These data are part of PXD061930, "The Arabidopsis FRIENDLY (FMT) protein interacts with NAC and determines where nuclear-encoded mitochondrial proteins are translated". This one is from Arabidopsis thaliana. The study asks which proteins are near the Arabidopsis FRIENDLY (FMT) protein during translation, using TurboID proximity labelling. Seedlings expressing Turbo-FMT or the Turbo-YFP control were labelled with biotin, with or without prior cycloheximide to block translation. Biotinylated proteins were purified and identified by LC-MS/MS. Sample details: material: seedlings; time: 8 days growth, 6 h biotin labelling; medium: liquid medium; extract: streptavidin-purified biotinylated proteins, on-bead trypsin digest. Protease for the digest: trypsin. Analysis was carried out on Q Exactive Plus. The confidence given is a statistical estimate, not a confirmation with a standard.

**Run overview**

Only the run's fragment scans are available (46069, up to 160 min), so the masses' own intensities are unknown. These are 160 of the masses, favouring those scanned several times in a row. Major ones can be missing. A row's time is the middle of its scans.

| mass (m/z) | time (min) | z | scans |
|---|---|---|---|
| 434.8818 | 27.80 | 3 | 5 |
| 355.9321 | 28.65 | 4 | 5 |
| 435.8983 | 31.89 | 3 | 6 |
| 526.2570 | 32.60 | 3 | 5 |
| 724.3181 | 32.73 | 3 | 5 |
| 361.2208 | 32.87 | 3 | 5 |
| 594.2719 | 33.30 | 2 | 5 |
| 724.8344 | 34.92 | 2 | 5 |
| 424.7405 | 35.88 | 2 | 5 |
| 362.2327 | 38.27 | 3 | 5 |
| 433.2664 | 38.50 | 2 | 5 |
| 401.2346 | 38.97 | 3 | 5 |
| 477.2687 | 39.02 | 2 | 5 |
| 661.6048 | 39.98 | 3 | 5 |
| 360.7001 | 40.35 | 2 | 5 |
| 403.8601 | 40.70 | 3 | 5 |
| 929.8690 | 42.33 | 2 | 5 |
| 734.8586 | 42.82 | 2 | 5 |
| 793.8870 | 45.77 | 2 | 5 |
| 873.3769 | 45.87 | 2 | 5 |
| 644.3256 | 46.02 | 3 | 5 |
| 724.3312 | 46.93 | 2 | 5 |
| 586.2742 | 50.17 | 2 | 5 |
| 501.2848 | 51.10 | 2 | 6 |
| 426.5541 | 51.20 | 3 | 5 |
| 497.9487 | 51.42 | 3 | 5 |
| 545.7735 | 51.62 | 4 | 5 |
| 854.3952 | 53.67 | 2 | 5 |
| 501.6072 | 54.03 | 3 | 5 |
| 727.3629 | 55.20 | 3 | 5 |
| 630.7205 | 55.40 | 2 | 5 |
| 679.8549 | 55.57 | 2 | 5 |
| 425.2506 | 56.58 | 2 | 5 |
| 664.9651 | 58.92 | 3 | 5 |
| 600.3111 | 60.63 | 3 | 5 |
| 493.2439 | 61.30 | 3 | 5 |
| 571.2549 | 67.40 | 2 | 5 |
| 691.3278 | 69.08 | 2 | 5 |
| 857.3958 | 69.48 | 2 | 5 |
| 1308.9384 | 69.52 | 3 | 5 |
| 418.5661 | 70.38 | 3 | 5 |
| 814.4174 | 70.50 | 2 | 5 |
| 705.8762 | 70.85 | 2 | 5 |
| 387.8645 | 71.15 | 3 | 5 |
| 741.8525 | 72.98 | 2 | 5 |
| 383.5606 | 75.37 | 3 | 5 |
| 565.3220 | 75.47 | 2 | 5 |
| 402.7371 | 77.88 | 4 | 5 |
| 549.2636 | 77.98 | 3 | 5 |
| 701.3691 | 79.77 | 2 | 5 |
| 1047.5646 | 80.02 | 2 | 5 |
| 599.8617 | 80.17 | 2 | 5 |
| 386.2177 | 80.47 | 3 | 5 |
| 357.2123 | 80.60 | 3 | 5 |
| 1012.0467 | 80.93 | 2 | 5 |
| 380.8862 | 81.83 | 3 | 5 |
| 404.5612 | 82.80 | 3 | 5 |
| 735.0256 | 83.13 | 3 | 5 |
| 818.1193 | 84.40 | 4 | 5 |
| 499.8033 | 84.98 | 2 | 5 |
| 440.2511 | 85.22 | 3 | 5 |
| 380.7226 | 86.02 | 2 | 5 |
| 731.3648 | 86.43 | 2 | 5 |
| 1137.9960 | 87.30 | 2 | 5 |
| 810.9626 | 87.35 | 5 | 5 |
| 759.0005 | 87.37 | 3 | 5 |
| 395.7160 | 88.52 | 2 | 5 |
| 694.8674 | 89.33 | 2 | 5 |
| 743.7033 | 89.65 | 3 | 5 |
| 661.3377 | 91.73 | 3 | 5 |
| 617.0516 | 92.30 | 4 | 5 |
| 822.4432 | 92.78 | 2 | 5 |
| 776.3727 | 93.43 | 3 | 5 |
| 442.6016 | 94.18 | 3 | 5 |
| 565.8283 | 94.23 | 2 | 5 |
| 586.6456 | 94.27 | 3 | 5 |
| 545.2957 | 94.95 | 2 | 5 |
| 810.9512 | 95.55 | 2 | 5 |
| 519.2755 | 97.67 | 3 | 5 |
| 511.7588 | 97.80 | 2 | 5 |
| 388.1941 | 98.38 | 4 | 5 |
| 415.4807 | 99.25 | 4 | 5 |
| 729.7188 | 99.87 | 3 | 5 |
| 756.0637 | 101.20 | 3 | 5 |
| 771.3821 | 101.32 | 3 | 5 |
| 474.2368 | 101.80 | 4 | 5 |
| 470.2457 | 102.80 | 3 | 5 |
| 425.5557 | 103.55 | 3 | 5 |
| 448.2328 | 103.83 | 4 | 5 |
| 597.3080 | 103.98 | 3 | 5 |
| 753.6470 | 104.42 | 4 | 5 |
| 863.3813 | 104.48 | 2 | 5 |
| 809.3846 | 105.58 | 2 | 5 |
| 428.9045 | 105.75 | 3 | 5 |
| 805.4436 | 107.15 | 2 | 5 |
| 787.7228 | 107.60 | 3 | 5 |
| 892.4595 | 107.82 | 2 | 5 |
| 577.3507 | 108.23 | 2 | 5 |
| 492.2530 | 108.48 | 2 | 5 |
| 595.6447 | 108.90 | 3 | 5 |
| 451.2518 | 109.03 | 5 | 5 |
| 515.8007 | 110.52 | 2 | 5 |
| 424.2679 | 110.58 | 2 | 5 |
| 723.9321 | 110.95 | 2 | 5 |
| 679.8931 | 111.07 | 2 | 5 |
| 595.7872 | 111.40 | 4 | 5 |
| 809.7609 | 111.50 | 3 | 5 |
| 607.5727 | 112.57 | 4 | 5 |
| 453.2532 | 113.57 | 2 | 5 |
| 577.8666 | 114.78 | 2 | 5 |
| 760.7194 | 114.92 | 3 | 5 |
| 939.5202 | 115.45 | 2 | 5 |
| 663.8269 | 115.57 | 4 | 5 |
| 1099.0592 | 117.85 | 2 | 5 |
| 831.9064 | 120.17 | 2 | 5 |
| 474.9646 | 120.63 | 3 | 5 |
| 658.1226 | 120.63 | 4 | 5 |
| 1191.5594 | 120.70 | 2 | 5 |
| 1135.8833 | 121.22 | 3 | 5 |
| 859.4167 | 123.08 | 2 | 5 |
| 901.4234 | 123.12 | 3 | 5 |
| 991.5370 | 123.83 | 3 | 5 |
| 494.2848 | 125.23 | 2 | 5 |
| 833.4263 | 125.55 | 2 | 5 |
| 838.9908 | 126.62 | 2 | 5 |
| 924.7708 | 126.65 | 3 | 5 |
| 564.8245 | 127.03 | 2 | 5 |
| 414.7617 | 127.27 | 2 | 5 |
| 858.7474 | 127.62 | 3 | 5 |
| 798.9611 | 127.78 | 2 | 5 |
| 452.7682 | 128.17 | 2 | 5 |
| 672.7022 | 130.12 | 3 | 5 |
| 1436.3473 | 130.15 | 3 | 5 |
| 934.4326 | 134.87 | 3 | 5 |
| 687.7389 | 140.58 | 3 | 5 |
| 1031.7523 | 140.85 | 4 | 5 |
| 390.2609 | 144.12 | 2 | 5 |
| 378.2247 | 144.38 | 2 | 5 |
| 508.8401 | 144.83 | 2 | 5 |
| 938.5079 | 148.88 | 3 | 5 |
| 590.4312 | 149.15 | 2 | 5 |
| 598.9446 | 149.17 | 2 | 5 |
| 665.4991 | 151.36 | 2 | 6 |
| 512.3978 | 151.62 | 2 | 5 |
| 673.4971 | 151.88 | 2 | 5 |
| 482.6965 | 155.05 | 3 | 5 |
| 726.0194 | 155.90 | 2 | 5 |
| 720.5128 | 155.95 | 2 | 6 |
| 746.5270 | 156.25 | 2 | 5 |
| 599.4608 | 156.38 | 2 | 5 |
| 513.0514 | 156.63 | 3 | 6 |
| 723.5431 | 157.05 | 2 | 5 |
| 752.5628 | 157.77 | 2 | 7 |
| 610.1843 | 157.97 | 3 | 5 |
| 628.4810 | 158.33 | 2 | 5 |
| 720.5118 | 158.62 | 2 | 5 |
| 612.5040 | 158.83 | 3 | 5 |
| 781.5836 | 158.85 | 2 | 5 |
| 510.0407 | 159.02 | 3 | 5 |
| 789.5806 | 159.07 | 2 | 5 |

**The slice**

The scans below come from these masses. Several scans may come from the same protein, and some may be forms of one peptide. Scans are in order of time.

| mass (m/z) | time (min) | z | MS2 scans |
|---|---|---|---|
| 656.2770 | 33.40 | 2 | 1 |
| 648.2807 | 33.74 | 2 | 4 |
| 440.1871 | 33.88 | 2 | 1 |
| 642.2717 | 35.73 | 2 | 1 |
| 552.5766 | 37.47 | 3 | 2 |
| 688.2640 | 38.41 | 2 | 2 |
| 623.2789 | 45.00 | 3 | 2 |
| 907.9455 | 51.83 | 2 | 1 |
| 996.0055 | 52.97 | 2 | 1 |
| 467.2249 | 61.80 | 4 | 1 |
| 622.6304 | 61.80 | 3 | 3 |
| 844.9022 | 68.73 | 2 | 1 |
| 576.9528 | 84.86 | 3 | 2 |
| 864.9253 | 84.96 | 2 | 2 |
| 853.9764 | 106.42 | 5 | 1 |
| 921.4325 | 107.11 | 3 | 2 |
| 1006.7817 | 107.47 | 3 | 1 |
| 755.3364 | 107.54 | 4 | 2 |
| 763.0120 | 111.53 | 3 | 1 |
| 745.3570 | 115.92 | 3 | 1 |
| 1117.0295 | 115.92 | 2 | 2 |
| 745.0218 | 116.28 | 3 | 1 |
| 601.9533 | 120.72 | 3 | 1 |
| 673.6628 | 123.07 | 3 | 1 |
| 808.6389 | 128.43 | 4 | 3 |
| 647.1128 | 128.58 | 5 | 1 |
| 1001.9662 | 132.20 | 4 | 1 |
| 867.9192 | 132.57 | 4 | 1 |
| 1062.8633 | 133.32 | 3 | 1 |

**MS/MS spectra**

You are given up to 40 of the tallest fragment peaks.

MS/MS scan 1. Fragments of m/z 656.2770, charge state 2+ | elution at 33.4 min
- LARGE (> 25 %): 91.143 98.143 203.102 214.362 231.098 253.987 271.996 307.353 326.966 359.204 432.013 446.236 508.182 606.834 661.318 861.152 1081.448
Peak labels: y3 = 359.204; y4 = 446.236; y10 = 1081.448; b2 = 231.098; a2 = 203.102
Candidates, best first:
#1 TETGM[Oxidation]DTNSPSR (confidence 0.90)
Protein: Low-temperature-induced 78 kDa protein (RD29A, Q06738)

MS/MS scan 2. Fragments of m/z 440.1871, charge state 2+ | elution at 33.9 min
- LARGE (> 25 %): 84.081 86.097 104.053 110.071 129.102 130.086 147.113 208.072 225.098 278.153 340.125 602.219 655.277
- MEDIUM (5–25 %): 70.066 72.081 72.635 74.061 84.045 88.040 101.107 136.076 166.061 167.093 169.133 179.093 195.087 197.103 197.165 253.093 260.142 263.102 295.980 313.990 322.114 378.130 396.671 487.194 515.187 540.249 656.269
Peak labels: y1 = 147.113; y2 = 278.153; y4 = 540.249; y5 = 655.277; y6++ = 396.671; b2 = 225.098; b3 = 340.125; b4 = 487.194; b5 = 602.219; y1-H2O = 129.102; y1-NH3 = 130.086; y2-H2O = 260.142; b3-H2O = 322.114; a2 = 197.103; int. HD = 253.093; int. DF = 263.102; int. DFD = 378.130; int. HDFD = 515.187; K-NH3 immonium = 84.081; D immonium = 88.040; K immonium = 101.107; M immonium = 104.053; H immonium = 110.071
Candidates, best first:
#1 SHDFDMK (confidence 0.99)
Protein: Low-temperature-induced 78 kDa protein (RD29A, Q06738)

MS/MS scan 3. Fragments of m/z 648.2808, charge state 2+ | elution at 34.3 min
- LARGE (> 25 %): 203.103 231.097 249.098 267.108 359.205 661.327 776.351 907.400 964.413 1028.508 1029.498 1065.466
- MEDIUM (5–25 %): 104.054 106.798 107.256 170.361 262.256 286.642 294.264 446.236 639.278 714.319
Relative to scan 1, the neutral mass is about 15.99 Da lighter. Shared peaks include scan 1's b2, y3 and y4. Moved by the same mass: scan 1's y10 to 1065.466.
Peak labels: y3 = 359.205; y4 = 446.236; y6 = 661.327; y7 = 776.351; y8 = 907.400; y9 = 964.413; y10 = 1065.466; b2 = 231.097; a2 = 203.103; precursor-H2O++ = 639.278; M immonium = 104.054
Candidates, best first:
#1 TETGMDTNSPSR (confidence 0.99)
Protein: Low-temperature-induced 78 kDa protein (RD29A, Q06738)

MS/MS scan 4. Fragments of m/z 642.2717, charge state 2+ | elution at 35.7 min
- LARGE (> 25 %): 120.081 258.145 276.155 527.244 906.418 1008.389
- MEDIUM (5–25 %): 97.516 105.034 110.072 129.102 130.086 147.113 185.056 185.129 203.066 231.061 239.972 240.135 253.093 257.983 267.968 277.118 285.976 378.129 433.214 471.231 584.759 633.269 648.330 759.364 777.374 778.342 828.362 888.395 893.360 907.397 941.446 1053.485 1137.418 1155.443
Peak labels: y1 = 147.113; y2 = 276.155; y5 = 648.330; y6 = 777.374; y7 = 906.418; y8 = 1053.485; y8++ = 527.244; y9++ = 584.759; b2 = 231.061; b3 = 378.129; b7 = 893.360; b8 = 1008.389; y1-H2O = 129.102; y1-NH3 = 130.086; y2-H2O = 258.145; y6-H2O = 759.364; a2 = 203.066; precursor-H2O++ = 633.269; int. FE = 277.118; F immonium = 120.081
Candidates, best first:
#1 DDFEETRDEK (confidence 0.99)
Protein: Low-temperature-induced 78 kDa protein (RD29A, Q06738)

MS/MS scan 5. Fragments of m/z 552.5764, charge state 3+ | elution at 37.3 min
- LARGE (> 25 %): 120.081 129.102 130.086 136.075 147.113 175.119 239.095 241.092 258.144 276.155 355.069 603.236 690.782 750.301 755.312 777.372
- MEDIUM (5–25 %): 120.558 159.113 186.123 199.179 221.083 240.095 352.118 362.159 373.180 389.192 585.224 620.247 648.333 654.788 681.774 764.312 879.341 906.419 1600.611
Against scan 4, this peptide measures about 372.18 Da heavier. Shared peaks include that scan's y1, y2, y5, y6 and y7. Shifted by that mass: that scan's b2 to 603.236 (b5 here), b3 to 750.301 (b6 here).
Peak labels: y1 = 147.113; y2 = 276.155; y5 = 648.333; y6 = 777.372; y6++ = 389.192; y7 = 906.419; b3 = 373.180; b5 = 603.236; b6 = 750.301; b7 = 879.341; b11++ = 690.782; b12++ = 755.312; y1-H2O = 129.102; y1-NH3 = 130.086; y2-H2O = 258.144; b5-H2O = 585.224; b11-H2O++ = 681.774; F immonium = 120.081
Candidates, best first:
#1 ESRDDFEETRDEK (confidence 0.99)
Protein: Low-temperature-induced 78 kDa protein (RD29A, Q06738)

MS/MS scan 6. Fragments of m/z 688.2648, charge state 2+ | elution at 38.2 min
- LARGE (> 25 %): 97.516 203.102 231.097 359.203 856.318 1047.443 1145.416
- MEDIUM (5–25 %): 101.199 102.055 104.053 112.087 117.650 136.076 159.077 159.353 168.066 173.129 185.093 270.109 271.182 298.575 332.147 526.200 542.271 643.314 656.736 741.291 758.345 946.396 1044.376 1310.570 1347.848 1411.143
Against scan 3, this peptide measures about 79.97 Da heavier. The peaks in common include that scan's b2 and y3. Shifted by that mass: that scan's y4 to 526.200, y6 to 741.291, y7 to 856.318, y9 to 1044.376, y10 to 1145.416.
Peak labels: y3 = 359.203; y4 = 526.200; y6 = 741.291; y7 = 856.318; y9 = 1044.376; y10 = 1145.416; b2 = 231.097; b3 = 332.147; y5-H3PO4 = 542.271; y6-H3PO4 = 643.314; y7-H3PO4 = 758.345; y9-H3PO4 = 946.396; y10-H3PO4 = 1047.443; a2 = 203.102; int. TG = 159.077; int. PS = 185.093; E immonium = 102.055; M immonium = 104.053; R-NH3 immonium = 112.087
Candidates, best first:
#1 TETGMDTNS[Phospho]PSR (confidence 0.98)
Protein: Low-temperature-induced 78 kDa protein (RD29A, Q06738)

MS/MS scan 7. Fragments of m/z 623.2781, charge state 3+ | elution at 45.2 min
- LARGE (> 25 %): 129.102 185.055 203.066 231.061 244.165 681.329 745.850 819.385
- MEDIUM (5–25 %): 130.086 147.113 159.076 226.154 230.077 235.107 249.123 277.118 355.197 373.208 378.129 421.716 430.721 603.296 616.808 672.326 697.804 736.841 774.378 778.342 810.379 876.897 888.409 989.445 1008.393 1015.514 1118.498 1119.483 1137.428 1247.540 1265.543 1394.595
Relative to scan 4, this peptide measures about 584.28 Da heavier. Recurring here: scan 4's b2, b3, b8 and y1. Shifted by that mass, divided by the ion's charge: that scan's y8++ to 819.385 (y13++ here), y9++ to 876.897 (y14++ here).
Peak labels: y1 = 147.113; y2 = 244.165; y3 = 373.208; y5 = 603.296; y7++ = 430.721; y10++ = 616.808; y11++ = 681.329; y12++ = 745.850; y13++ = 819.385; y14++ = 876.897; b2 = 231.061; b3 = 378.129; b8 = 1008.393; b9 = 1137.428; y1-H2O = 129.102; y1-NH3 = 130.086; y2-H2O = 226.154; y3-H2O = 355.197; y7-H2O++ = 421.716; y11-H2O++ = 672.326; y12-H2O++ = 736.841; y13-H2O++ = 810.379; a2 = 203.066; int. FE-CO = 249.123; int. FE = 277.118
Candidates, best first:
#1 DDFEETRDEKTEEPK (confidence 0.99)
Protein: Low-temperature-induced 78 kDa protein (RD29A, Q06738)

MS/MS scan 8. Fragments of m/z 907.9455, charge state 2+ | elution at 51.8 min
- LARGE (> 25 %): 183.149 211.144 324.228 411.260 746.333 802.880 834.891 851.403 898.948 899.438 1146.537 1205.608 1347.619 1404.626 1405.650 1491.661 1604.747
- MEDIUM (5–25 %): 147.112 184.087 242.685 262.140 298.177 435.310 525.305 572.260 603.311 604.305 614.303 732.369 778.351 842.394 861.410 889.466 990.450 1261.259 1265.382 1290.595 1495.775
Peak labels: y1 = 147.112; y2 = 262.140; y5 = 604.305; y6 = 732.369; y7 = 861.410; y8 = 990.450; y10 = 1146.537; y12 = 1290.595; y13 = 1347.619; y14 = 1404.626; y15 = 1491.661; y15++ = 746.333; y16 = 1604.747; y16++ = 802.880; y17++ = 851.403; b2 = 211.144; b3 = 324.228; b4 = 411.260; b6 = 525.305; b17++ = 834.891; y17-H2O++ = 842.394; a2 = 183.149; precursor-H2O++ = 898.948; precursor-NH3++ = 899.438; int. PIS = 298.177
Candidates, best first:
#1 LPISGGGSGVEEQRGEDK (confidence 0.99)
Protein: Low-temperature-induced 78 kDa protein (RD29A, Q06738)

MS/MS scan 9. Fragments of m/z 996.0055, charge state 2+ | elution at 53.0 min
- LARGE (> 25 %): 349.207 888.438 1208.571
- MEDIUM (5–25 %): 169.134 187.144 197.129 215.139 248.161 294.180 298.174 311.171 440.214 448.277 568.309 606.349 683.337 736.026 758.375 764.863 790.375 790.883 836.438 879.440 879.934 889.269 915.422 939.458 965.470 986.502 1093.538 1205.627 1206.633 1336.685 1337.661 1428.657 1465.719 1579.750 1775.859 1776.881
Peak labels: y2 = 248.161; y3 = 349.207; y4 = 448.277; y6 = 606.349; y8 = 836.438; y9 = 965.470; y10 = 1093.538; y11 = 1208.571; y13 = 1465.719; y14 = 1579.750; y14++ = 790.375; y16 = 1775.859; y16++ = 888.438; b2 = 215.139; y16-NH3++ = 879.934; b2-H2O = 197.129; b3-H2O = 294.180; a2 = 187.144; precursor-H2O++ = 986.502; int. TPV = 298.174; int. PVN = 311.171; int. PVNE = 440.214; int. PVNEK = 568.309; int. PVNEKD = 683.337; y14++ 13C = 790.883
Candidates, best first:
#1 LTPVNEKDQETESAVTTK at M+1 (confidence 0.99)
Protein: Low-temperature-induced 78 kDa protein (RD29A, Q06738)

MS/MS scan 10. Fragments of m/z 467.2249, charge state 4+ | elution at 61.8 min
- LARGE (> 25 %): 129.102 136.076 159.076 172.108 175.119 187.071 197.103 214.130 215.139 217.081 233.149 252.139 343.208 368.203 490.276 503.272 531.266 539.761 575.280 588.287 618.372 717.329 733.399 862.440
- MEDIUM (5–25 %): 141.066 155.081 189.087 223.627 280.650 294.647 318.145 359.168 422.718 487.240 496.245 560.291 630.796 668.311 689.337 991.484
Peak labels: y1 = 175.119; y3 = 343.208; y3++ = 172.108; y4 = 490.276; y5 = 618.372; y6 = 733.399; y7 = 862.440; y8 = 991.484; y8++ = 496.245; y9++ = 539.761; y10++ = 575.280; y12++ = 668.311; b2 = 214.130; b4 = 368.203; b5 = 531.266; b6 = 588.287; b6++ = 294.647; b7 = 717.329; b7++ = 359.168; y7-H2O++ = 422.718; y8-H2O++ = 487.240; y11-H2O++ = 630.796; b2-NH3 = 197.103; a5 = 503.272; a6 = 560.291; a7 = 689.337; int. AS-H2O = 141.066; int. PG = 155.081; int. AS = 159.076; int. GE = 187.071; int. SE-CO = 189.087; int. SE = 217.081; int. PGY = 318.145; Y immonium = 136.076
Candidates, best first:
#1 GRPGYGEASEEDKFPAR (confidence 0.99)
Protein: Low-temperature-induced 78 kDa protein (RD29A, Q06738)

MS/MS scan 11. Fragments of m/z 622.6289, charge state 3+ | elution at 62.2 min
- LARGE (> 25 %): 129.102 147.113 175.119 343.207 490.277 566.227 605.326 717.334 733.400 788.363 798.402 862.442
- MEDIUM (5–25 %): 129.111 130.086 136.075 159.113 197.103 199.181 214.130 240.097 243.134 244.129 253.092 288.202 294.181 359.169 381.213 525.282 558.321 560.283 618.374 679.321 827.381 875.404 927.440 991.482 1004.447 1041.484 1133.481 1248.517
The same neutral mass as scan 10, at another charge and at about the same time. Shared peaks include that scan's b7++, y1, y3, y4, y5, y6, y7 and y8.
Peak labels: y1 = 175.119; y3 = 343.207; y4 = 490.277; y5 = 618.374; y6 = 733.400; y7 = 862.442; y8 = 991.482; b2 = 214.130; b7 = 717.334; b7++ = 359.169; b8 = 788.363; b9 = 875.404; b10 = 1004.447; b11 = 1133.481; b12 = 1248.517; b2-NH3 = 197.103; int. DK = 244.129; Y immonium = 136.075
Candidates, best first:
#1 GRPGYGEASEEDKFPAR (confidence 0.99)
Protein: Low-temperature-induced 78 kDa protein (RD29A, Q06738)

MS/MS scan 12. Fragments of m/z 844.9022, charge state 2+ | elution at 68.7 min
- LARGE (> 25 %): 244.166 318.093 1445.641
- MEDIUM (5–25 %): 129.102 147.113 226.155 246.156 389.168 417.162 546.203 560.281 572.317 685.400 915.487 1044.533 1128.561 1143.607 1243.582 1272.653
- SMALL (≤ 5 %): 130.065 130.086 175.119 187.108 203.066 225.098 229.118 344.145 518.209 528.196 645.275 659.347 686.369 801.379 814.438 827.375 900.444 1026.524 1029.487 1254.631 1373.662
Peak labels: y1 = 147.113; y2 = 244.166; y5 = 572.317; y6 = 685.400; y7 = 814.438; y8 = 915.487; y9 = 1044.533; y10 = 1143.607; y11 = 1272.653; y12++ = 686.369; y14++ = 801.379; b2 = 203.066; b3 = 318.093; b4 = 417.162; b5 = 546.203; b6 = 645.275; b13 = 1445.641; y1-H2O = 129.102; y1-NH3 = 130.086; y2-H2O = 226.155; y9-H2O = 1026.524; y11-H2O = 1254.631; b5-H2O = 528.196; a4 = 389.168; a5 = 518.209; int. VE = 229.118; int. DVE = 344.145
Candidates, best first:
#1 SDDVEVETELGRDPK (confidence 0.99)
Protein: Low-temperature-induced 78 kDa protein (RD29A, Q06738)

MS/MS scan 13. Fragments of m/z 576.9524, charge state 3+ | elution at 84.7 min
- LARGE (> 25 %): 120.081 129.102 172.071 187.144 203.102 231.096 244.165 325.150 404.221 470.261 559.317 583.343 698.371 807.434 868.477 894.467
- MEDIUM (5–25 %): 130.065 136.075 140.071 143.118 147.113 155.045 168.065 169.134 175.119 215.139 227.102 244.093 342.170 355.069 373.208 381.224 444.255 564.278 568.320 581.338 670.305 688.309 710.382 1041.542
Peak labels: y1 = 147.113; y2 = 244.165; y3 = 381.224; y5 = 581.338; y6 = 710.382; y7 = 807.434; y7++ = 404.221; y8 = 894.467; y9 = 1041.542; b2 = 231.096; b6 = 688.309; y1-H2O = 129.102; b6-H2O = 670.305; a2 = 203.102; int. TL-CO = 187.144; int. TL = 215.139; int. PE = 227.102; int. DQ = 244.093; int. PELSH = 564.278; F immonium = 120.081
Candidates, best first:
#1 TETLDQFSPELSHPK (confidence 0.99)
Protein: Low-temperature-induced 78 kDa protein (RD29A, Q06738)

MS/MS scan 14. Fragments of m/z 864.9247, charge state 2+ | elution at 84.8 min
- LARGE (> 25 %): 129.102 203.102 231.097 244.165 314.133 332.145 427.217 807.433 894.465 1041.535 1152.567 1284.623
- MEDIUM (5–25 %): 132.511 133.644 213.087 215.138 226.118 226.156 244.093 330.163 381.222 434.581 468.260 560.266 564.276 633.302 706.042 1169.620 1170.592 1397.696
The same neutral mass as scan 13, at another charge and at about the same time. Recurring here: that scan's b2, y2, y3, y7, y8 and y9.
Peak labels: y2 = 244.165; y3 = 381.222; y4 = 468.260; y7 = 807.433; y8 = 894.465; y9 = 1041.535; y11 = 1284.623; y12 = 1397.696; b2 = 231.097; b3 = 332.145; y1-H2O = 129.102; y2-H2O = 226.156; y10-NH3 = 1152.567; b2-H2O = 213.087; b3-H2O = 314.133; b4-H2O = 427.217; a2 = 203.102; int. TL = 215.138; int. DQ = 244.093; int. TLD = 330.163; int. PELSH = 564.276
Candidates, best first:
#1 TETLDQFSPELSHPK (confidence 0.99)
Protein: Low-temperature-induced 78 kDa protein (RD29A, Q06738)

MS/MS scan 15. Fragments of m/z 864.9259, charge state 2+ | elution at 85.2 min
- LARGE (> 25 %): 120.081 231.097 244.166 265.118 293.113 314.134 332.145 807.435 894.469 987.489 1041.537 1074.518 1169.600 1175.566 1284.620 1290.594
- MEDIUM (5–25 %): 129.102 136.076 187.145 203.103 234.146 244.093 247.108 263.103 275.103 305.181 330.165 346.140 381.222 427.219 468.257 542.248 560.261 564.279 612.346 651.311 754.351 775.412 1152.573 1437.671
Same neutral mass as scan 13, in a different charge state and at about the same time. Recurring here: that scan's b2, y2, y3, y7, y8 and y9.
Peak labels: y2 = 244.166; y3 = 381.222; y4 = 468.257; y7 = 807.435; y8 = 894.469; y9 = 1041.537; y10 = 1169.600; y11 = 1284.620; b2 = 231.097; b3 = 332.145; b5 = 560.261; y1-H2O = 129.102; y10-NH3 = 1152.573; b3-H2O = 314.134; b4-H2O = 427.219; b5-H2O = 542.248; a2 = 203.103; int. DQ = 244.093; int. TLD = 330.165; int. PELSH = 564.279; F immonium = 120.081
Candidates, best first:
#1 TETLDQFSPELSHPK (confidence 0.99)
Protein: Low-temperature-induced 78 kDa protein (RD29A, Q06738)
Likely interfering peptide: EYFDTSPDYGHLASK, charge 2, m/z 865.39; its peaks: y2 = 234.146; b2 = 293.113; y3 = 305.181; y6 = 612.346; y7 = 775.412; y9 = 987.489; y10 = 1074.518; y11 = 1175.566; y12 = 1290.594; y13 = 1437.671

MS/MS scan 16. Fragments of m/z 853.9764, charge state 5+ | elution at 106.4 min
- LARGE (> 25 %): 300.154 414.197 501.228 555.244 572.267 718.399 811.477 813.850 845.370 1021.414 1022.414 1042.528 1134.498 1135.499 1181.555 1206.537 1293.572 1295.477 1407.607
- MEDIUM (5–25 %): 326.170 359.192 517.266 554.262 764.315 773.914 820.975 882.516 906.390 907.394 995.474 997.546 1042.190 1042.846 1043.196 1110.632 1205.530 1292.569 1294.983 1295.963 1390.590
Peak labels: y8 = 811.477; y9 = 882.516; y10 = 997.546; y11 = 1110.632; y14++ = 718.399; b13++ = 764.315; b14++ = 813.850; b22++ = 1294.983; y15-H2O++ = 773.914; int. PEV = 326.170; b22++ 13C = 1295.477
Candidates, best first:
#1 HGQSNEHEQDHDLVEEDDDDDELEPEVIDAPGVTGKPR (confidence 0.60)
#2 another sequence or form (confidence 0.40)
Protein: Low-temperature-induced 78 kDa protein (RD29A, Q06738), if the peptide is right
Likely interfering peptide: DALNSAIDEEMSADPK, charge 2, m/z 853.38; its peaks: b3 = 300.154; y3 = 359.192; b4 = 414.197; b5 = 501.228; y5 = 517.266; b6 = 572.267; y8 = 906.390; y9 = 1021.414; y10 = 1134.498; y11 = 1205.530; y12 = 1292.569

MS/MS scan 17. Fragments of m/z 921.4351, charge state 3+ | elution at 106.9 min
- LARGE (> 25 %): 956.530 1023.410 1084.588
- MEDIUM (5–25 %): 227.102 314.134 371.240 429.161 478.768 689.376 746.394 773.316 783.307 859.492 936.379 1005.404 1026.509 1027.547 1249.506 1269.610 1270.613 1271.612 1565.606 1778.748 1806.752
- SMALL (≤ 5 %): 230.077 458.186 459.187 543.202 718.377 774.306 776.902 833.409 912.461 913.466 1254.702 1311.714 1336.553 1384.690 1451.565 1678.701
Peak labels: y3 = 371.240; y6 = 689.376; y7 = 746.394; y9 = 956.530; y9++ = 478.768; y11 = 1084.588; y13 = 1254.702; y14 = 1311.714; b2 = 230.077; b7 = 773.316; b8 = 936.379; b9 = 1023.410; b11 = 1249.506; b13 = 1451.565; b15 = 1565.606; b15++ = 783.307; b16 = 1678.701; b18 = 1806.752; b9-H2O = 1005.404; b15-H2O++ = 774.306; a18 = 1778.748; int. PE = 227.102; int. SPE = 314.134; int. PESD = 429.161; int. PESDGG = 543.202
Candidates, best first:
#1 NDSGRNEYSPESDGGLGAPLGGNFPVR (confidence 0.99)
Protein: Low-temperature-induced 78 kDa protein (RD29A, Q06738)

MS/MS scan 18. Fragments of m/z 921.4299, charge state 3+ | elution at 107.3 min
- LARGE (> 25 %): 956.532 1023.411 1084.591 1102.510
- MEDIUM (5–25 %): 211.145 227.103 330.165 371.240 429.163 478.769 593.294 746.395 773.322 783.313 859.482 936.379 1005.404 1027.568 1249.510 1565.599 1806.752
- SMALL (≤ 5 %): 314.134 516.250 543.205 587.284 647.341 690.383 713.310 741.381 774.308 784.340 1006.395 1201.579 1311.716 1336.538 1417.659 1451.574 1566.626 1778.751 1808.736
Same precursor as scan 17 and at about the same time. Recurring here: scan 17's b15++, b18, y3, y7, y9, y9++, y11 and y14.
Peak labels: y3 = 371.240; y7 = 746.395; y8 = 859.482; y9 = 956.532; y9++ = 478.769; y10 = 1027.568; y11 = 1084.591; y14 = 1311.716; b7 = 773.322; b8 = 936.379; b9 = 1023.411; b11 = 1249.510; b12 = 1336.538; b13 = 1451.574; b15 = 1565.599; b15++ = 783.313; b18 = 1806.752; b9-H2O = 1005.404; b9-NH3 = 1006.395; b15-H2O++ = 774.308; a18 = 1778.751; int. PL = 211.145; int. PE = 227.103; int. SPE = 314.134; int. PESD = 429.163; int. PESDGG = 543.205
Candidates, best first:
#1 NDSGRNEYSPESDGGLGAPLGGNFPVR (confidence 0.99)
Protein: Low-temperature-induced 78 kDa protein (RD29A, Q06738)

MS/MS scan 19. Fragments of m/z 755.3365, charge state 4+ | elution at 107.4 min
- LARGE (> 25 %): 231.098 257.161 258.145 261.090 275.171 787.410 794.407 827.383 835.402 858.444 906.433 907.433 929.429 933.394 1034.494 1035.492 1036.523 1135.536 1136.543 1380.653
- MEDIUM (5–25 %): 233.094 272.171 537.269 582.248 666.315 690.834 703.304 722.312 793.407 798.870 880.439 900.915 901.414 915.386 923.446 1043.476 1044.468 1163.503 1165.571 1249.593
Peak labels: y2 = 275.171; y4 = 537.269; y5 = 666.315; y6 = 794.407; y7 = 923.446; y8 = 1036.523; y9 = 1165.571; y12 = 1380.653; y12++ = 690.834; y14++ = 798.870; y15++ = 827.383; y16++ = 900.915; y17++ = 929.429; y19++ = 1043.476; b2 = 231.098; b9 = 933.394; b26+++ = 915.386; y2-H2O = 257.161; y2-NH3 = 258.145; y7-NH3 = 906.433; y16++ 13C = 901.414; y7-NH3 13C = 907.433
Candidates, best first:
#1 TESGNDKNSPMGFGSESGAELEKEFDQK (confidence 0.99)
Protein: Low-temperature-induced 78 kDa protein (RD29A, Q06738)
Likely interfering peptide: EMLTGAALMDEATR, charge 2, m/z 754.86; its peaks: b2 = 261.090; y6 = 722.312; y7 = 835.402; y10 = 1034.494; y11 = 1135.536

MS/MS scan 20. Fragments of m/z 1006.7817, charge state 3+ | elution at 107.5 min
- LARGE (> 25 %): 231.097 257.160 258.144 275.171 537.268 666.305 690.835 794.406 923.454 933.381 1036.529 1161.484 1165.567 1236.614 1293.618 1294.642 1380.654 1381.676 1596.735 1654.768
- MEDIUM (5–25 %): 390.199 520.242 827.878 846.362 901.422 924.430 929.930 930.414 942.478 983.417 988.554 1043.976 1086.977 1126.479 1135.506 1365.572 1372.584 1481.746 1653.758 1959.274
The same neutral mass as scan 19, in a different charge state and at about the same time. Shared peaks include scan 19's y4, y5, y6, y7, y8, y9, y12 and y12++.
Peak labels: y2 = 275.171; y3 = 390.199; y4 = 537.268; y5 = 666.305; y6 = 794.406; y7 = 923.454; y8 = 1036.529; y9 = 1165.567; y10 = 1236.614; y11 = 1293.618; y12 = 1380.654; y12++ = 690.835; y14 = 1596.735; y15 = 1653.758; y20++ = 1086.977; b2 = 231.097; b8 = 846.362; b9 = 933.381; b11 = 1161.484; b13 = 1365.572; b26++ = 1372.584; y2-H2O = 257.160; y2-NH3 = 258.144; y4-NH3 = 520.242; y21-NH3++ = 1135.506; y15 13C = 1654.768
Candidates, best first:
#1 TESGNDKNSPMGFGSESGAELEKEFDQK (confidence 0.99)
Protein: Low-temperature-induced 78 kDa protein (RD29A, Q06738)

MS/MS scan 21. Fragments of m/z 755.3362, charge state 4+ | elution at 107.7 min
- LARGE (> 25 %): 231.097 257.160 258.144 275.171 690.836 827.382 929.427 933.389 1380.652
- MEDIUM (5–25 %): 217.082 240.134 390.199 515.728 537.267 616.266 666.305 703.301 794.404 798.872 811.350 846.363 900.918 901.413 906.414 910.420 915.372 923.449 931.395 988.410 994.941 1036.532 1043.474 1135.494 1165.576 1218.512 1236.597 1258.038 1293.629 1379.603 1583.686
The same precursor as scan 19 and at about the same time. Shared peaks include scan 19's y9, y12, y12++, y14++, y15++, y16++, y17++ and y19++.
Peak labels: y2 = 275.171; y3 = 390.199; y4 = 537.267; y5 = 666.305; y6 = 794.404; y7 = 923.449; y8 = 1036.532; y9 = 1165.576; y10 = 1236.597; y11 = 1293.629; y12 = 1380.652; y12++ = 690.836; y14++ = 798.872; y15++ = 827.382; y16++ = 900.918; y17++ = 929.427; y18++ = 994.941; y19++ = 1043.474; b2 = 231.097; b8 = 846.363; b9 = 933.389; b10++ = 515.728; b12 = 1218.512; y2-H2O = 257.160; y2-NH3 = 258.144; y7-NH3 = 906.414; y21-NH3++ = 1135.494; b9-H2O = 915.372; int. ES = 217.082; y16++ 13C = 901.413
Candidates, best first:
#1 TESGNDKNSPMGFGSESGAELEKEFDQK (confidence 0.99)
Protein: Low-temperature-induced 78 kDa protein (RD29A, Q06738)

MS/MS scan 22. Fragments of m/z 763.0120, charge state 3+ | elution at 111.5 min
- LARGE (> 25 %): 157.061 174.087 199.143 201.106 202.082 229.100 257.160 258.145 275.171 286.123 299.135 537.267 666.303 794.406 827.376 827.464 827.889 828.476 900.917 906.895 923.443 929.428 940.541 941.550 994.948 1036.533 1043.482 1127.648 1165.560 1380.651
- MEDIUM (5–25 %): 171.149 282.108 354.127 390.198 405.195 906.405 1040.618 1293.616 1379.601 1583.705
Relative to scan 21, this peptide measures about 731.30 Da lighter. Shared peaks include scan 21's y9, y11, y12, y15++, y16++, y17++, y18++ and y19++. Moved by the same mass: that scan's b9 to 202.082 (b2 here).
Peak labels: y2 = 275.171; y3 = 390.198; y4 = 537.267; y5 = 666.303; y6 = 794.406; y7 = 923.443; y8 = 1036.533; y9 = 1165.560; y11 = 1293.616; y12 = 1380.651; y15++ = 827.376; y16++ = 900.917; y17++ = 929.428; y18++ = 994.948; y19++ = 1043.482; b2 = 202.082; b3 = 299.135; y2-H2O = 257.160; y2-NH3 = 258.145; b3-NH3 = 282.108; a2 = 174.087; int. PM-CO = 201.106; int. PM = 229.100; int. PMG = 286.123
Candidates, best first:
#1 NSPMGFGSESGAELEKEFDQK (confidence 0.99)
Protein: Low-temperature-induced 78 kDa protein (RD29A, Q06738)

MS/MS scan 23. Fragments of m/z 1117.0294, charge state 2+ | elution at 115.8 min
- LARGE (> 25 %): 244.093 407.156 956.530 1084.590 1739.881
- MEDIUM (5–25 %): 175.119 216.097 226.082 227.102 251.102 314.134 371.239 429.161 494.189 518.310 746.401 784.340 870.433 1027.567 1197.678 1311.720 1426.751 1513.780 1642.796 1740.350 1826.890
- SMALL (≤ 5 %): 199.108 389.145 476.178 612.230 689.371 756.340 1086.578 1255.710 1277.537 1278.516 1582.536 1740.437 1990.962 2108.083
Compared with scan 18, the neutral mass is about 529.22 Da lighter. Shared peaks include scan 18's y3, y7, y9, y10, y11 and y14. Shifted by that mass: scan 18's b7 to 244.093 (b2 here), b8 to 407.156 (b3 here), b9 to 494.189 (b4 here), b18 to 1277.537 (b13 here).
Peak labels: y1 = 175.119; y3 = 371.239; y4 = 518.310; y6 = 689.371; y7 = 746.401; y9 = 956.530; y10 = 1027.567; y11 = 1084.590; y12 = 1197.678; y14 = 1311.720; y15 = 1426.751; y16 = 1513.780; y17 = 1642.796; y18 = 1739.881; y18++ = 870.433; y19 = 1826.890; b2 = 244.093; b3 = 407.156; b4 = 494.189; b13 = 1277.537; b2-H2O = 226.082; b3-H2O = 389.145; b4-H2O = 476.178; a2 = 216.097; int. PE-CO = 199.108; int. PE = 227.102; int. YS = 251.102; int. SPE = 314.134; int. PESD = 429.161
Candidates, best first:
#1 NEYSPESDGGLGAPLGGNFPVR (confidence 0.99)
Protein: Low-temperature-induced 78 kDa protein (RD29A, Q06738)

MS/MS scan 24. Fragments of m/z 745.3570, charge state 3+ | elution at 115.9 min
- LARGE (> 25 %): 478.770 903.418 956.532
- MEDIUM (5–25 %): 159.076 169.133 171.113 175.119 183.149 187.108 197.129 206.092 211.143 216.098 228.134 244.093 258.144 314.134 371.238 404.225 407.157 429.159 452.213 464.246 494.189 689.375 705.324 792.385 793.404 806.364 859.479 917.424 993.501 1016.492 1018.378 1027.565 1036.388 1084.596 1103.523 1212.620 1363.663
Peak labels: y1 = 175.119; y3 = 371.238; y6 = 689.375; y8 = 859.479; y9 = 956.532; y9++ = 478.770; y10 = 1027.565; y11 = 1084.596; b2 = 244.093; b3 = 407.157; b4 = 494.189; b10 = 1036.388; b10-H2O = 1018.378; a2 = 216.098; int. PV-CO = 169.133; int. GL = 171.113; int. PL-CO = 183.149; int. PV = 197.129; int. PL = 211.143; int. GGL = 228.134; int. SPE = 314.134; int. PESD = 429.159
Candidates, best first:
#1 NEYSPESDGGLGAPLGGNFPVR at M+1 (confidence 0.99)
Protein: Low-temperature-induced 78 kDa protein (RD29A, Q06738)

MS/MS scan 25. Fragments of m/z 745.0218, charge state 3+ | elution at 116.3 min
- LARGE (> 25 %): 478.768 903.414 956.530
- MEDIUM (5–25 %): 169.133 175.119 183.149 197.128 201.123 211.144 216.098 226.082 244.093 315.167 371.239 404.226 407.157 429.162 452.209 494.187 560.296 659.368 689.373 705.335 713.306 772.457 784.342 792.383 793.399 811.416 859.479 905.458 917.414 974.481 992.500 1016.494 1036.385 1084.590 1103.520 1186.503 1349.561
The same neutral mass as scan 23, at another charge. Shared peaks include scan 23's b2, b3, b4, y1, y3, y6, y9 and y11.
Peak labels: y1 = 175.119; y3 = 371.239; y6 = 689.373; y8 = 859.479; y9 = 956.530; y9++ = 478.768; y11 = 1084.590; b2 = 244.093; b3 = 407.157; b4 = 494.187; b10 = 1036.385; b2-H2O = 226.082; a2 = 216.098; int. PV-CO = 169.133; int. PL-CO = 183.149; int. PV = 197.128; int. PL = 211.144; int. PESD = 429.162
Candidates, best first:
#1 NEYSPESDGGLGAPLGGNFPVR (confidence 0.90)
Protein: Low-temperature-induced 78 kDa protein (RD29A, Q06738)

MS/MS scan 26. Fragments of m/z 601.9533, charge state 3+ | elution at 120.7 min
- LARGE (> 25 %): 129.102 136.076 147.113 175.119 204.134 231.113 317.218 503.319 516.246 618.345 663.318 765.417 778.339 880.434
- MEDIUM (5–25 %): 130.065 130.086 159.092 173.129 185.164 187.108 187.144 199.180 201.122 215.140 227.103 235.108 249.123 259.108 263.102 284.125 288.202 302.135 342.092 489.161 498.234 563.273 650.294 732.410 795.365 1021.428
Peak labels: y1 = 147.113; y2 = 204.134; y3 = 317.218; y5 = 503.319; y6 = 618.345; y7 = 765.417; y8 = 880.434; y1-H2O = 129.102; y1-NH3 = 130.086; y2-NH3 = 187.108; b2-H2O = 259.108; b4-H2O = 516.246; b5-H2O = 663.318; b6-H2O = 778.339; b8-H2O = 1021.428; a2 = 249.123; int. FD-CO = 235.108; int. FD = 263.102; int. DSV-H2O = 284.125; int. DSV = 302.135
Candidates, best first:
#1 EFKEFDQDFDSVLGK (confidence 0.99)
Protein: Low-temperature-induced 78 kDa protein (RD29A, Q06738)

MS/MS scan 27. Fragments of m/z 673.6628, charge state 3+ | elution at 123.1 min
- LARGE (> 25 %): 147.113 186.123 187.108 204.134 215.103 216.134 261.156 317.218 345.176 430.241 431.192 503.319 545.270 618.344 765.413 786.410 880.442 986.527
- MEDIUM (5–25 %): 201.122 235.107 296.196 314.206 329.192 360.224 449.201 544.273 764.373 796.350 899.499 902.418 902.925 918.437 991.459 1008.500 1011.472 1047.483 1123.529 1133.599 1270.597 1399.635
Compared with scan 26, this peptide measures about 215.13 Da heavier. Shared peaks include scan 26's y1, y2, y3, y5, y6, y7 and y8.
Peak labels: y1 = 147.113; y2 = 204.134; y3 = 317.218; y5 = 503.319; y6 = 618.344; y7 = 765.413; y8 = 880.442; y9 = 1008.500; y10 = 1123.529; y11 = 1270.597; y12 = 1399.635; y13++ = 764.373; y15++ = 902.418; b2 = 216.134; b3 = 345.176; b8 = 1011.472; y2-H2O = 186.123; y2-NH3 = 187.108; int. FDSV = 449.201; y15++ 13C = 902.925
Candidates, best first:
#1 SKEFKEFDQDFDSVLGK (confidence 0.99)
Protein: Low-temperature-induced 78 kDa protein (RD29A, Q06738)

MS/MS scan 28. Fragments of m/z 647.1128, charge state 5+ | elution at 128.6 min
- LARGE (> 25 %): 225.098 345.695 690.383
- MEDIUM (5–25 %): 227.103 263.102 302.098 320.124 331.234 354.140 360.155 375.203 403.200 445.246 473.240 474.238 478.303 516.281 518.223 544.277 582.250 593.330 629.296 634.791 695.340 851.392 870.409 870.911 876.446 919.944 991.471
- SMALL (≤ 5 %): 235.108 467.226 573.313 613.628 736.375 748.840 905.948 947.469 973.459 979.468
Peak labels: y3 = 331.234; y4 = 478.303; y5 = 593.330; y6 = 690.383; y6++ = 345.695; y8 = 876.446; y9 = 991.471; b2 = 225.098; b3 = 354.140; b4 = 467.226; b5 = 582.250; b6 = 695.340; b11++ = 634.791; b13++ = 748.840; b15++ = 870.409; b16++ = 919.944; b16+++ = 613.628; y9-H2O = 973.459; int. EP = 227.103; int. FD-CO = 235.108; int. FD = 263.102; int. DGE = 302.098; int. GFD = 320.124; int. PDF = 360.155; int. PTGF = 403.200; int. PDFL = 473.240; int. PTGFD = 518.223; int. PDFLA = 544.277; b15++ 13C = 870.911
Candidates, best first:
#1 SHELDLKNESDIDKDVPTGFDGEPDFLAK (confidence 0.99)
Protein: Low-temperature-induced 78 kDa protein (RD29A, Q06738)

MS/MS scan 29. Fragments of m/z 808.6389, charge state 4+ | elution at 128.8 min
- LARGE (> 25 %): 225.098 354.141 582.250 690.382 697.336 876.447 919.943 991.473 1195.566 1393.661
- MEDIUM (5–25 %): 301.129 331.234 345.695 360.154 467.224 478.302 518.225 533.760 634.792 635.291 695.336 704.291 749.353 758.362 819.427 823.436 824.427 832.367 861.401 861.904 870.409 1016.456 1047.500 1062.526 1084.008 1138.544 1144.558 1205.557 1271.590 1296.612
The same neutral mass as scan 28, at another charge and at about the same time. The peaks in common include that scan's b15++, b16++, y3, y4, y6, y6++, y8 and y9.
Peak labels: y3 = 331.234; y4 = 478.302; y6 = 690.382; y6++ = 345.695; y7 = 819.427; y8 = 876.447; y9 = 991.473; y10 = 1138.544; y11 = 1195.566; y12 = 1296.612; y13 = 1393.661; y13++ = 697.336; b2 = 225.098; b3 = 354.141; b4 = 467.224; b5 = 582.250; b6 = 695.336; b7 = 823.436; b9++ = 533.760; b11++ = 634.792; b15++ = 870.409; b16++ = 919.943; b19++ = 1047.500; b23++ = 1271.590; b15-H2O++ = 861.401; int. PDF = 360.154; int. PTGFD = 518.225; b11++ 13C = 635.291; b15-H2O++ 13C = 861.904
Candidates, best first:
#1 SHELDLKNESDIDKDVPTGFDGEPDFLAK (confidence 0.99)
Protein: Low-temperature-induced 78 kDa protein (RD29A, Q06738)

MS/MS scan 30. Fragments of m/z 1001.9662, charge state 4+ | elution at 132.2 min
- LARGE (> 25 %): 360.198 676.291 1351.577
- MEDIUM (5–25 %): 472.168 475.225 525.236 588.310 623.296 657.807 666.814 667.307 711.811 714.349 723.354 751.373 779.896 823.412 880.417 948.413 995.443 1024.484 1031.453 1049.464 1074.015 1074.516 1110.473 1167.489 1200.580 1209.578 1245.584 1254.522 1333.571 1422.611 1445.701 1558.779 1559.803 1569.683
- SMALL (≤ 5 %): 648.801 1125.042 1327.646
Peak labels: y3 = 360.198; y4 = 475.225; y5 = 588.310; y6 = 751.373; y7 = 880.417; y8 = 995.443; y9 = 1110.473; y10 = 1167.489; y11 = 1254.522; y12 = 1351.577; y12++ = 676.291; y13 = 1422.611; y13++ = 711.811; y14 = 1569.683; b8 = 948.413; b9 = 1049.464; b9++ = 525.236; b11 = 1245.584; b11++ = 623.296; b12++ = 666.814; b13 = 1445.701; b13++ = 723.354; b14 = 1558.779; b14++ = 779.896; b15++ = 823.412; b19++ = 1024.484; b20++ = 1074.015; y12-H2O = 1333.571; b9-H2O = 1031.453; b12-H2O++ = 657.807; b13-H2O++ = 714.349; b23-H2O++ = 1209.578; int. PSGDD = 472.168; b20++ 13C = 1074.516
Candidates, best first:
#1 ETHHESLNTPVSLLSGTEDVTSTFAPSGDDEYLDGQR (confidence 0.99)
Protein: Low-temperature-induced 78 kDa protein (RD29A, Q06738)

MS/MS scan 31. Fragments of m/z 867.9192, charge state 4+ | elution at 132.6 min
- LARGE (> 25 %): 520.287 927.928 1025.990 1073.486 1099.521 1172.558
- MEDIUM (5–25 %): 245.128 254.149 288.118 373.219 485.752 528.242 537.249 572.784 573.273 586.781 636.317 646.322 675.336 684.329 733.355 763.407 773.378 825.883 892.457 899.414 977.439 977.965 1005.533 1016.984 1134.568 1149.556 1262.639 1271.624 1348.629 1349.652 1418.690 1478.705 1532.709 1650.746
Peak labels: y3 = 373.219; y4 = 520.287; y6 = 763.407; y7 = 892.457; y8 = 1005.533; y9 = 1134.568; y11 = 1262.639; y12 = 1349.652; y12++ = 675.336; y13 = 1478.705; y15 = 1650.746; y15++ = 825.883; y16++ = 899.414; y17++ = 927.928; y19++ = 1025.990; y19+++ = 684.329; y20++ = 1099.521; y20+++ = 733.355; b6 = 646.322; b11 = 1073.486; b11++ = 537.249; b12 = 1172.558; b12++ = 586.781; b13 = 1271.624; b13++ = 636.317; b14 = 1418.690; y19-H2O++ = 1016.984; b11-H2O++ = 528.242; int. FP = 245.128; int. PVG = 254.149
Candidates, best first:
#1 DSPAKFPGESGVVFPVGFGDESGAELEKDFPTR (confidence 0.99)
Protein: Low-temperature-induced 78 kDa protein (RD29A, Q06738)

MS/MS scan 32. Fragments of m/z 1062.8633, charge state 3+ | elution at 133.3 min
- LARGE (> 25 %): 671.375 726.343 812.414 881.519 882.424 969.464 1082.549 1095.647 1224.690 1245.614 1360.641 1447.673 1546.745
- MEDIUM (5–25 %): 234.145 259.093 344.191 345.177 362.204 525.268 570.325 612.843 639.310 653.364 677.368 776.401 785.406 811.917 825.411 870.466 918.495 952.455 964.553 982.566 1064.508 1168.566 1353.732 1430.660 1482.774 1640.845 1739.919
Peak labels: y2 = 234.145; y3 = 362.204; y4 = 525.268; y5 = 639.310; y6 = 726.343; y7 = 825.411; y9 = 969.464; y10 = 1082.549; y11 = 1245.614; y12 = 1360.641; y13 = 1447.673; y14 = 1546.745; b5 = 570.325; b6 = 671.375; b8 = 881.519; b9 = 982.566; b10 = 1095.647; b11 = 1224.690; b11++ = 612.843; b12 = 1353.732; b12++ = 677.368; b13 = 1482.774; b14++ = 785.406; b15 = 1640.845; b16 = 1739.919; b16++ = 870.466; y3-H2O = 344.191; y3-NH3 = 345.177; y13-NH3 = 1430.660; b6-H2O = 653.364; b9-H2O = 964.553; b14-H2O++ = 776.401; b15-H2O++ = 811.917; b15-NH3++ = 812.414; int. EE = 259.093
Candidates, best first:
#1 KVNVETPITLEEESAVSDYLSGVSNYQSK (confidence 0.99)
Protein: Low-temperature-induced 78 kDa protein (RD29A, Q06738)

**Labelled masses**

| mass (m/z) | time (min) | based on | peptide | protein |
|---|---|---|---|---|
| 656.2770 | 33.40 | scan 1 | TETGM[Oxidation]DTNSPSR | RD29A |
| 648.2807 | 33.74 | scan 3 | TETGMDTNSPSR | RD29A |
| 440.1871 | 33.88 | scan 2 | SHDFDMK | RD29A |
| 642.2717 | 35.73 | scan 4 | DDFEETRDEK | RD29A |
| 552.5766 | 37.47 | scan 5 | ESRDDFEETRDEK | RD29A |
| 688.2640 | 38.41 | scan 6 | TETGMDTNS[Phospho]PSR | RD29A |
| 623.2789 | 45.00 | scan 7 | DDFEETRDEKTEEPK | RD29A |
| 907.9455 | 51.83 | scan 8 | LPISGGGSGVEEQRGEDK | RD29A |
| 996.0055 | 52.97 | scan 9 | LTPVNEKDQETESAVTTK at M+1 | RD29A |
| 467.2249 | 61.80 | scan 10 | GRPGYGEASEEDKFPAR | RD29A |
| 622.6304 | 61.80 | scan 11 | GRPGYGEASEEDKFPAR | RD29A |
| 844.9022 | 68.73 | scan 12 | SDDVEVETELGRDPK | RD29A |
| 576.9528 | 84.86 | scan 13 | TETLDQFSPELSHPK | RD29A |
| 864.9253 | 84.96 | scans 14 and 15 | TETLDQFSPELSHPK | RD29A |
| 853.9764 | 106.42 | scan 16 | HGQSNEHEQDHDLVEEDDDDDELEPEVIDAPGVTGKPR (uncertain) | RD29A, if the peptide is right |
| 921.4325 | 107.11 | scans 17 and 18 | NDSGRNEYSPESDGGLGAPLGGNFPVR | RD29A |
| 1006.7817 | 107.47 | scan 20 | TESGNDKNSPMGFGSESGAELEKEFDQK | RD29A |
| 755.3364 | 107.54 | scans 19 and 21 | TESGNDKNSPMGFGSESGAELEKEFDQK | RD29A |
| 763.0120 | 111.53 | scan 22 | NSPMGFGSESGAELEKEFDQK | RD29A |
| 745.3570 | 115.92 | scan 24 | NEYSPESDGGLGAPLGGNFPVR at M+1 | RD29A |
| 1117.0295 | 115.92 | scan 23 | NEYSPESDGGLGAPLGGNFPVR | RD29A |
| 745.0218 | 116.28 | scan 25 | NEYSPESDGGLGAPLGGNFPVR | RD29A |
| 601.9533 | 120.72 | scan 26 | EFKEFDQDFDSVLGK | RD29A |
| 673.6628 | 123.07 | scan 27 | SKEFKEFDQDFDSVLGK | RD29A |
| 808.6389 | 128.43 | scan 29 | SHELDLKNESDIDKDVPTGFDGEPDFLAK | RD29A |
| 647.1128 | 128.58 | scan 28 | SHELDLKNESDIDKDVPTGFDGEPDFLAK | RD29A |
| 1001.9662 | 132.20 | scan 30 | ETHHESLNTPVSLLSGTEDVTSTFAPSGDDEYLDGQR | RD29A |
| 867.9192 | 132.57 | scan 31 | DSPAKFPGESGVVFPVGFGDESGAELEKDFPTR | RD29A |
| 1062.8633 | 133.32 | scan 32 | KVNVETPITLEEESAVSDYLSGVSNYQSK | RD29A |

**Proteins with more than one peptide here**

- Scans 1, 2, 3, 4, 5, 6, 7, 8, 9, 10, 11, 12, 13, 14, 15, 17, 18, 19, 20, 21, 22, 23, 24, 25, 26, 27, 28, 29, 30, 31 and 32: 20 peptides of Low-temperature-induced 78 kDa protein (RD29A, Q06738). These scans cover residues 163-228, 272-340, 348-478, 485-502 and 536-571 of its 710 residues. Scan 16 may belong here too.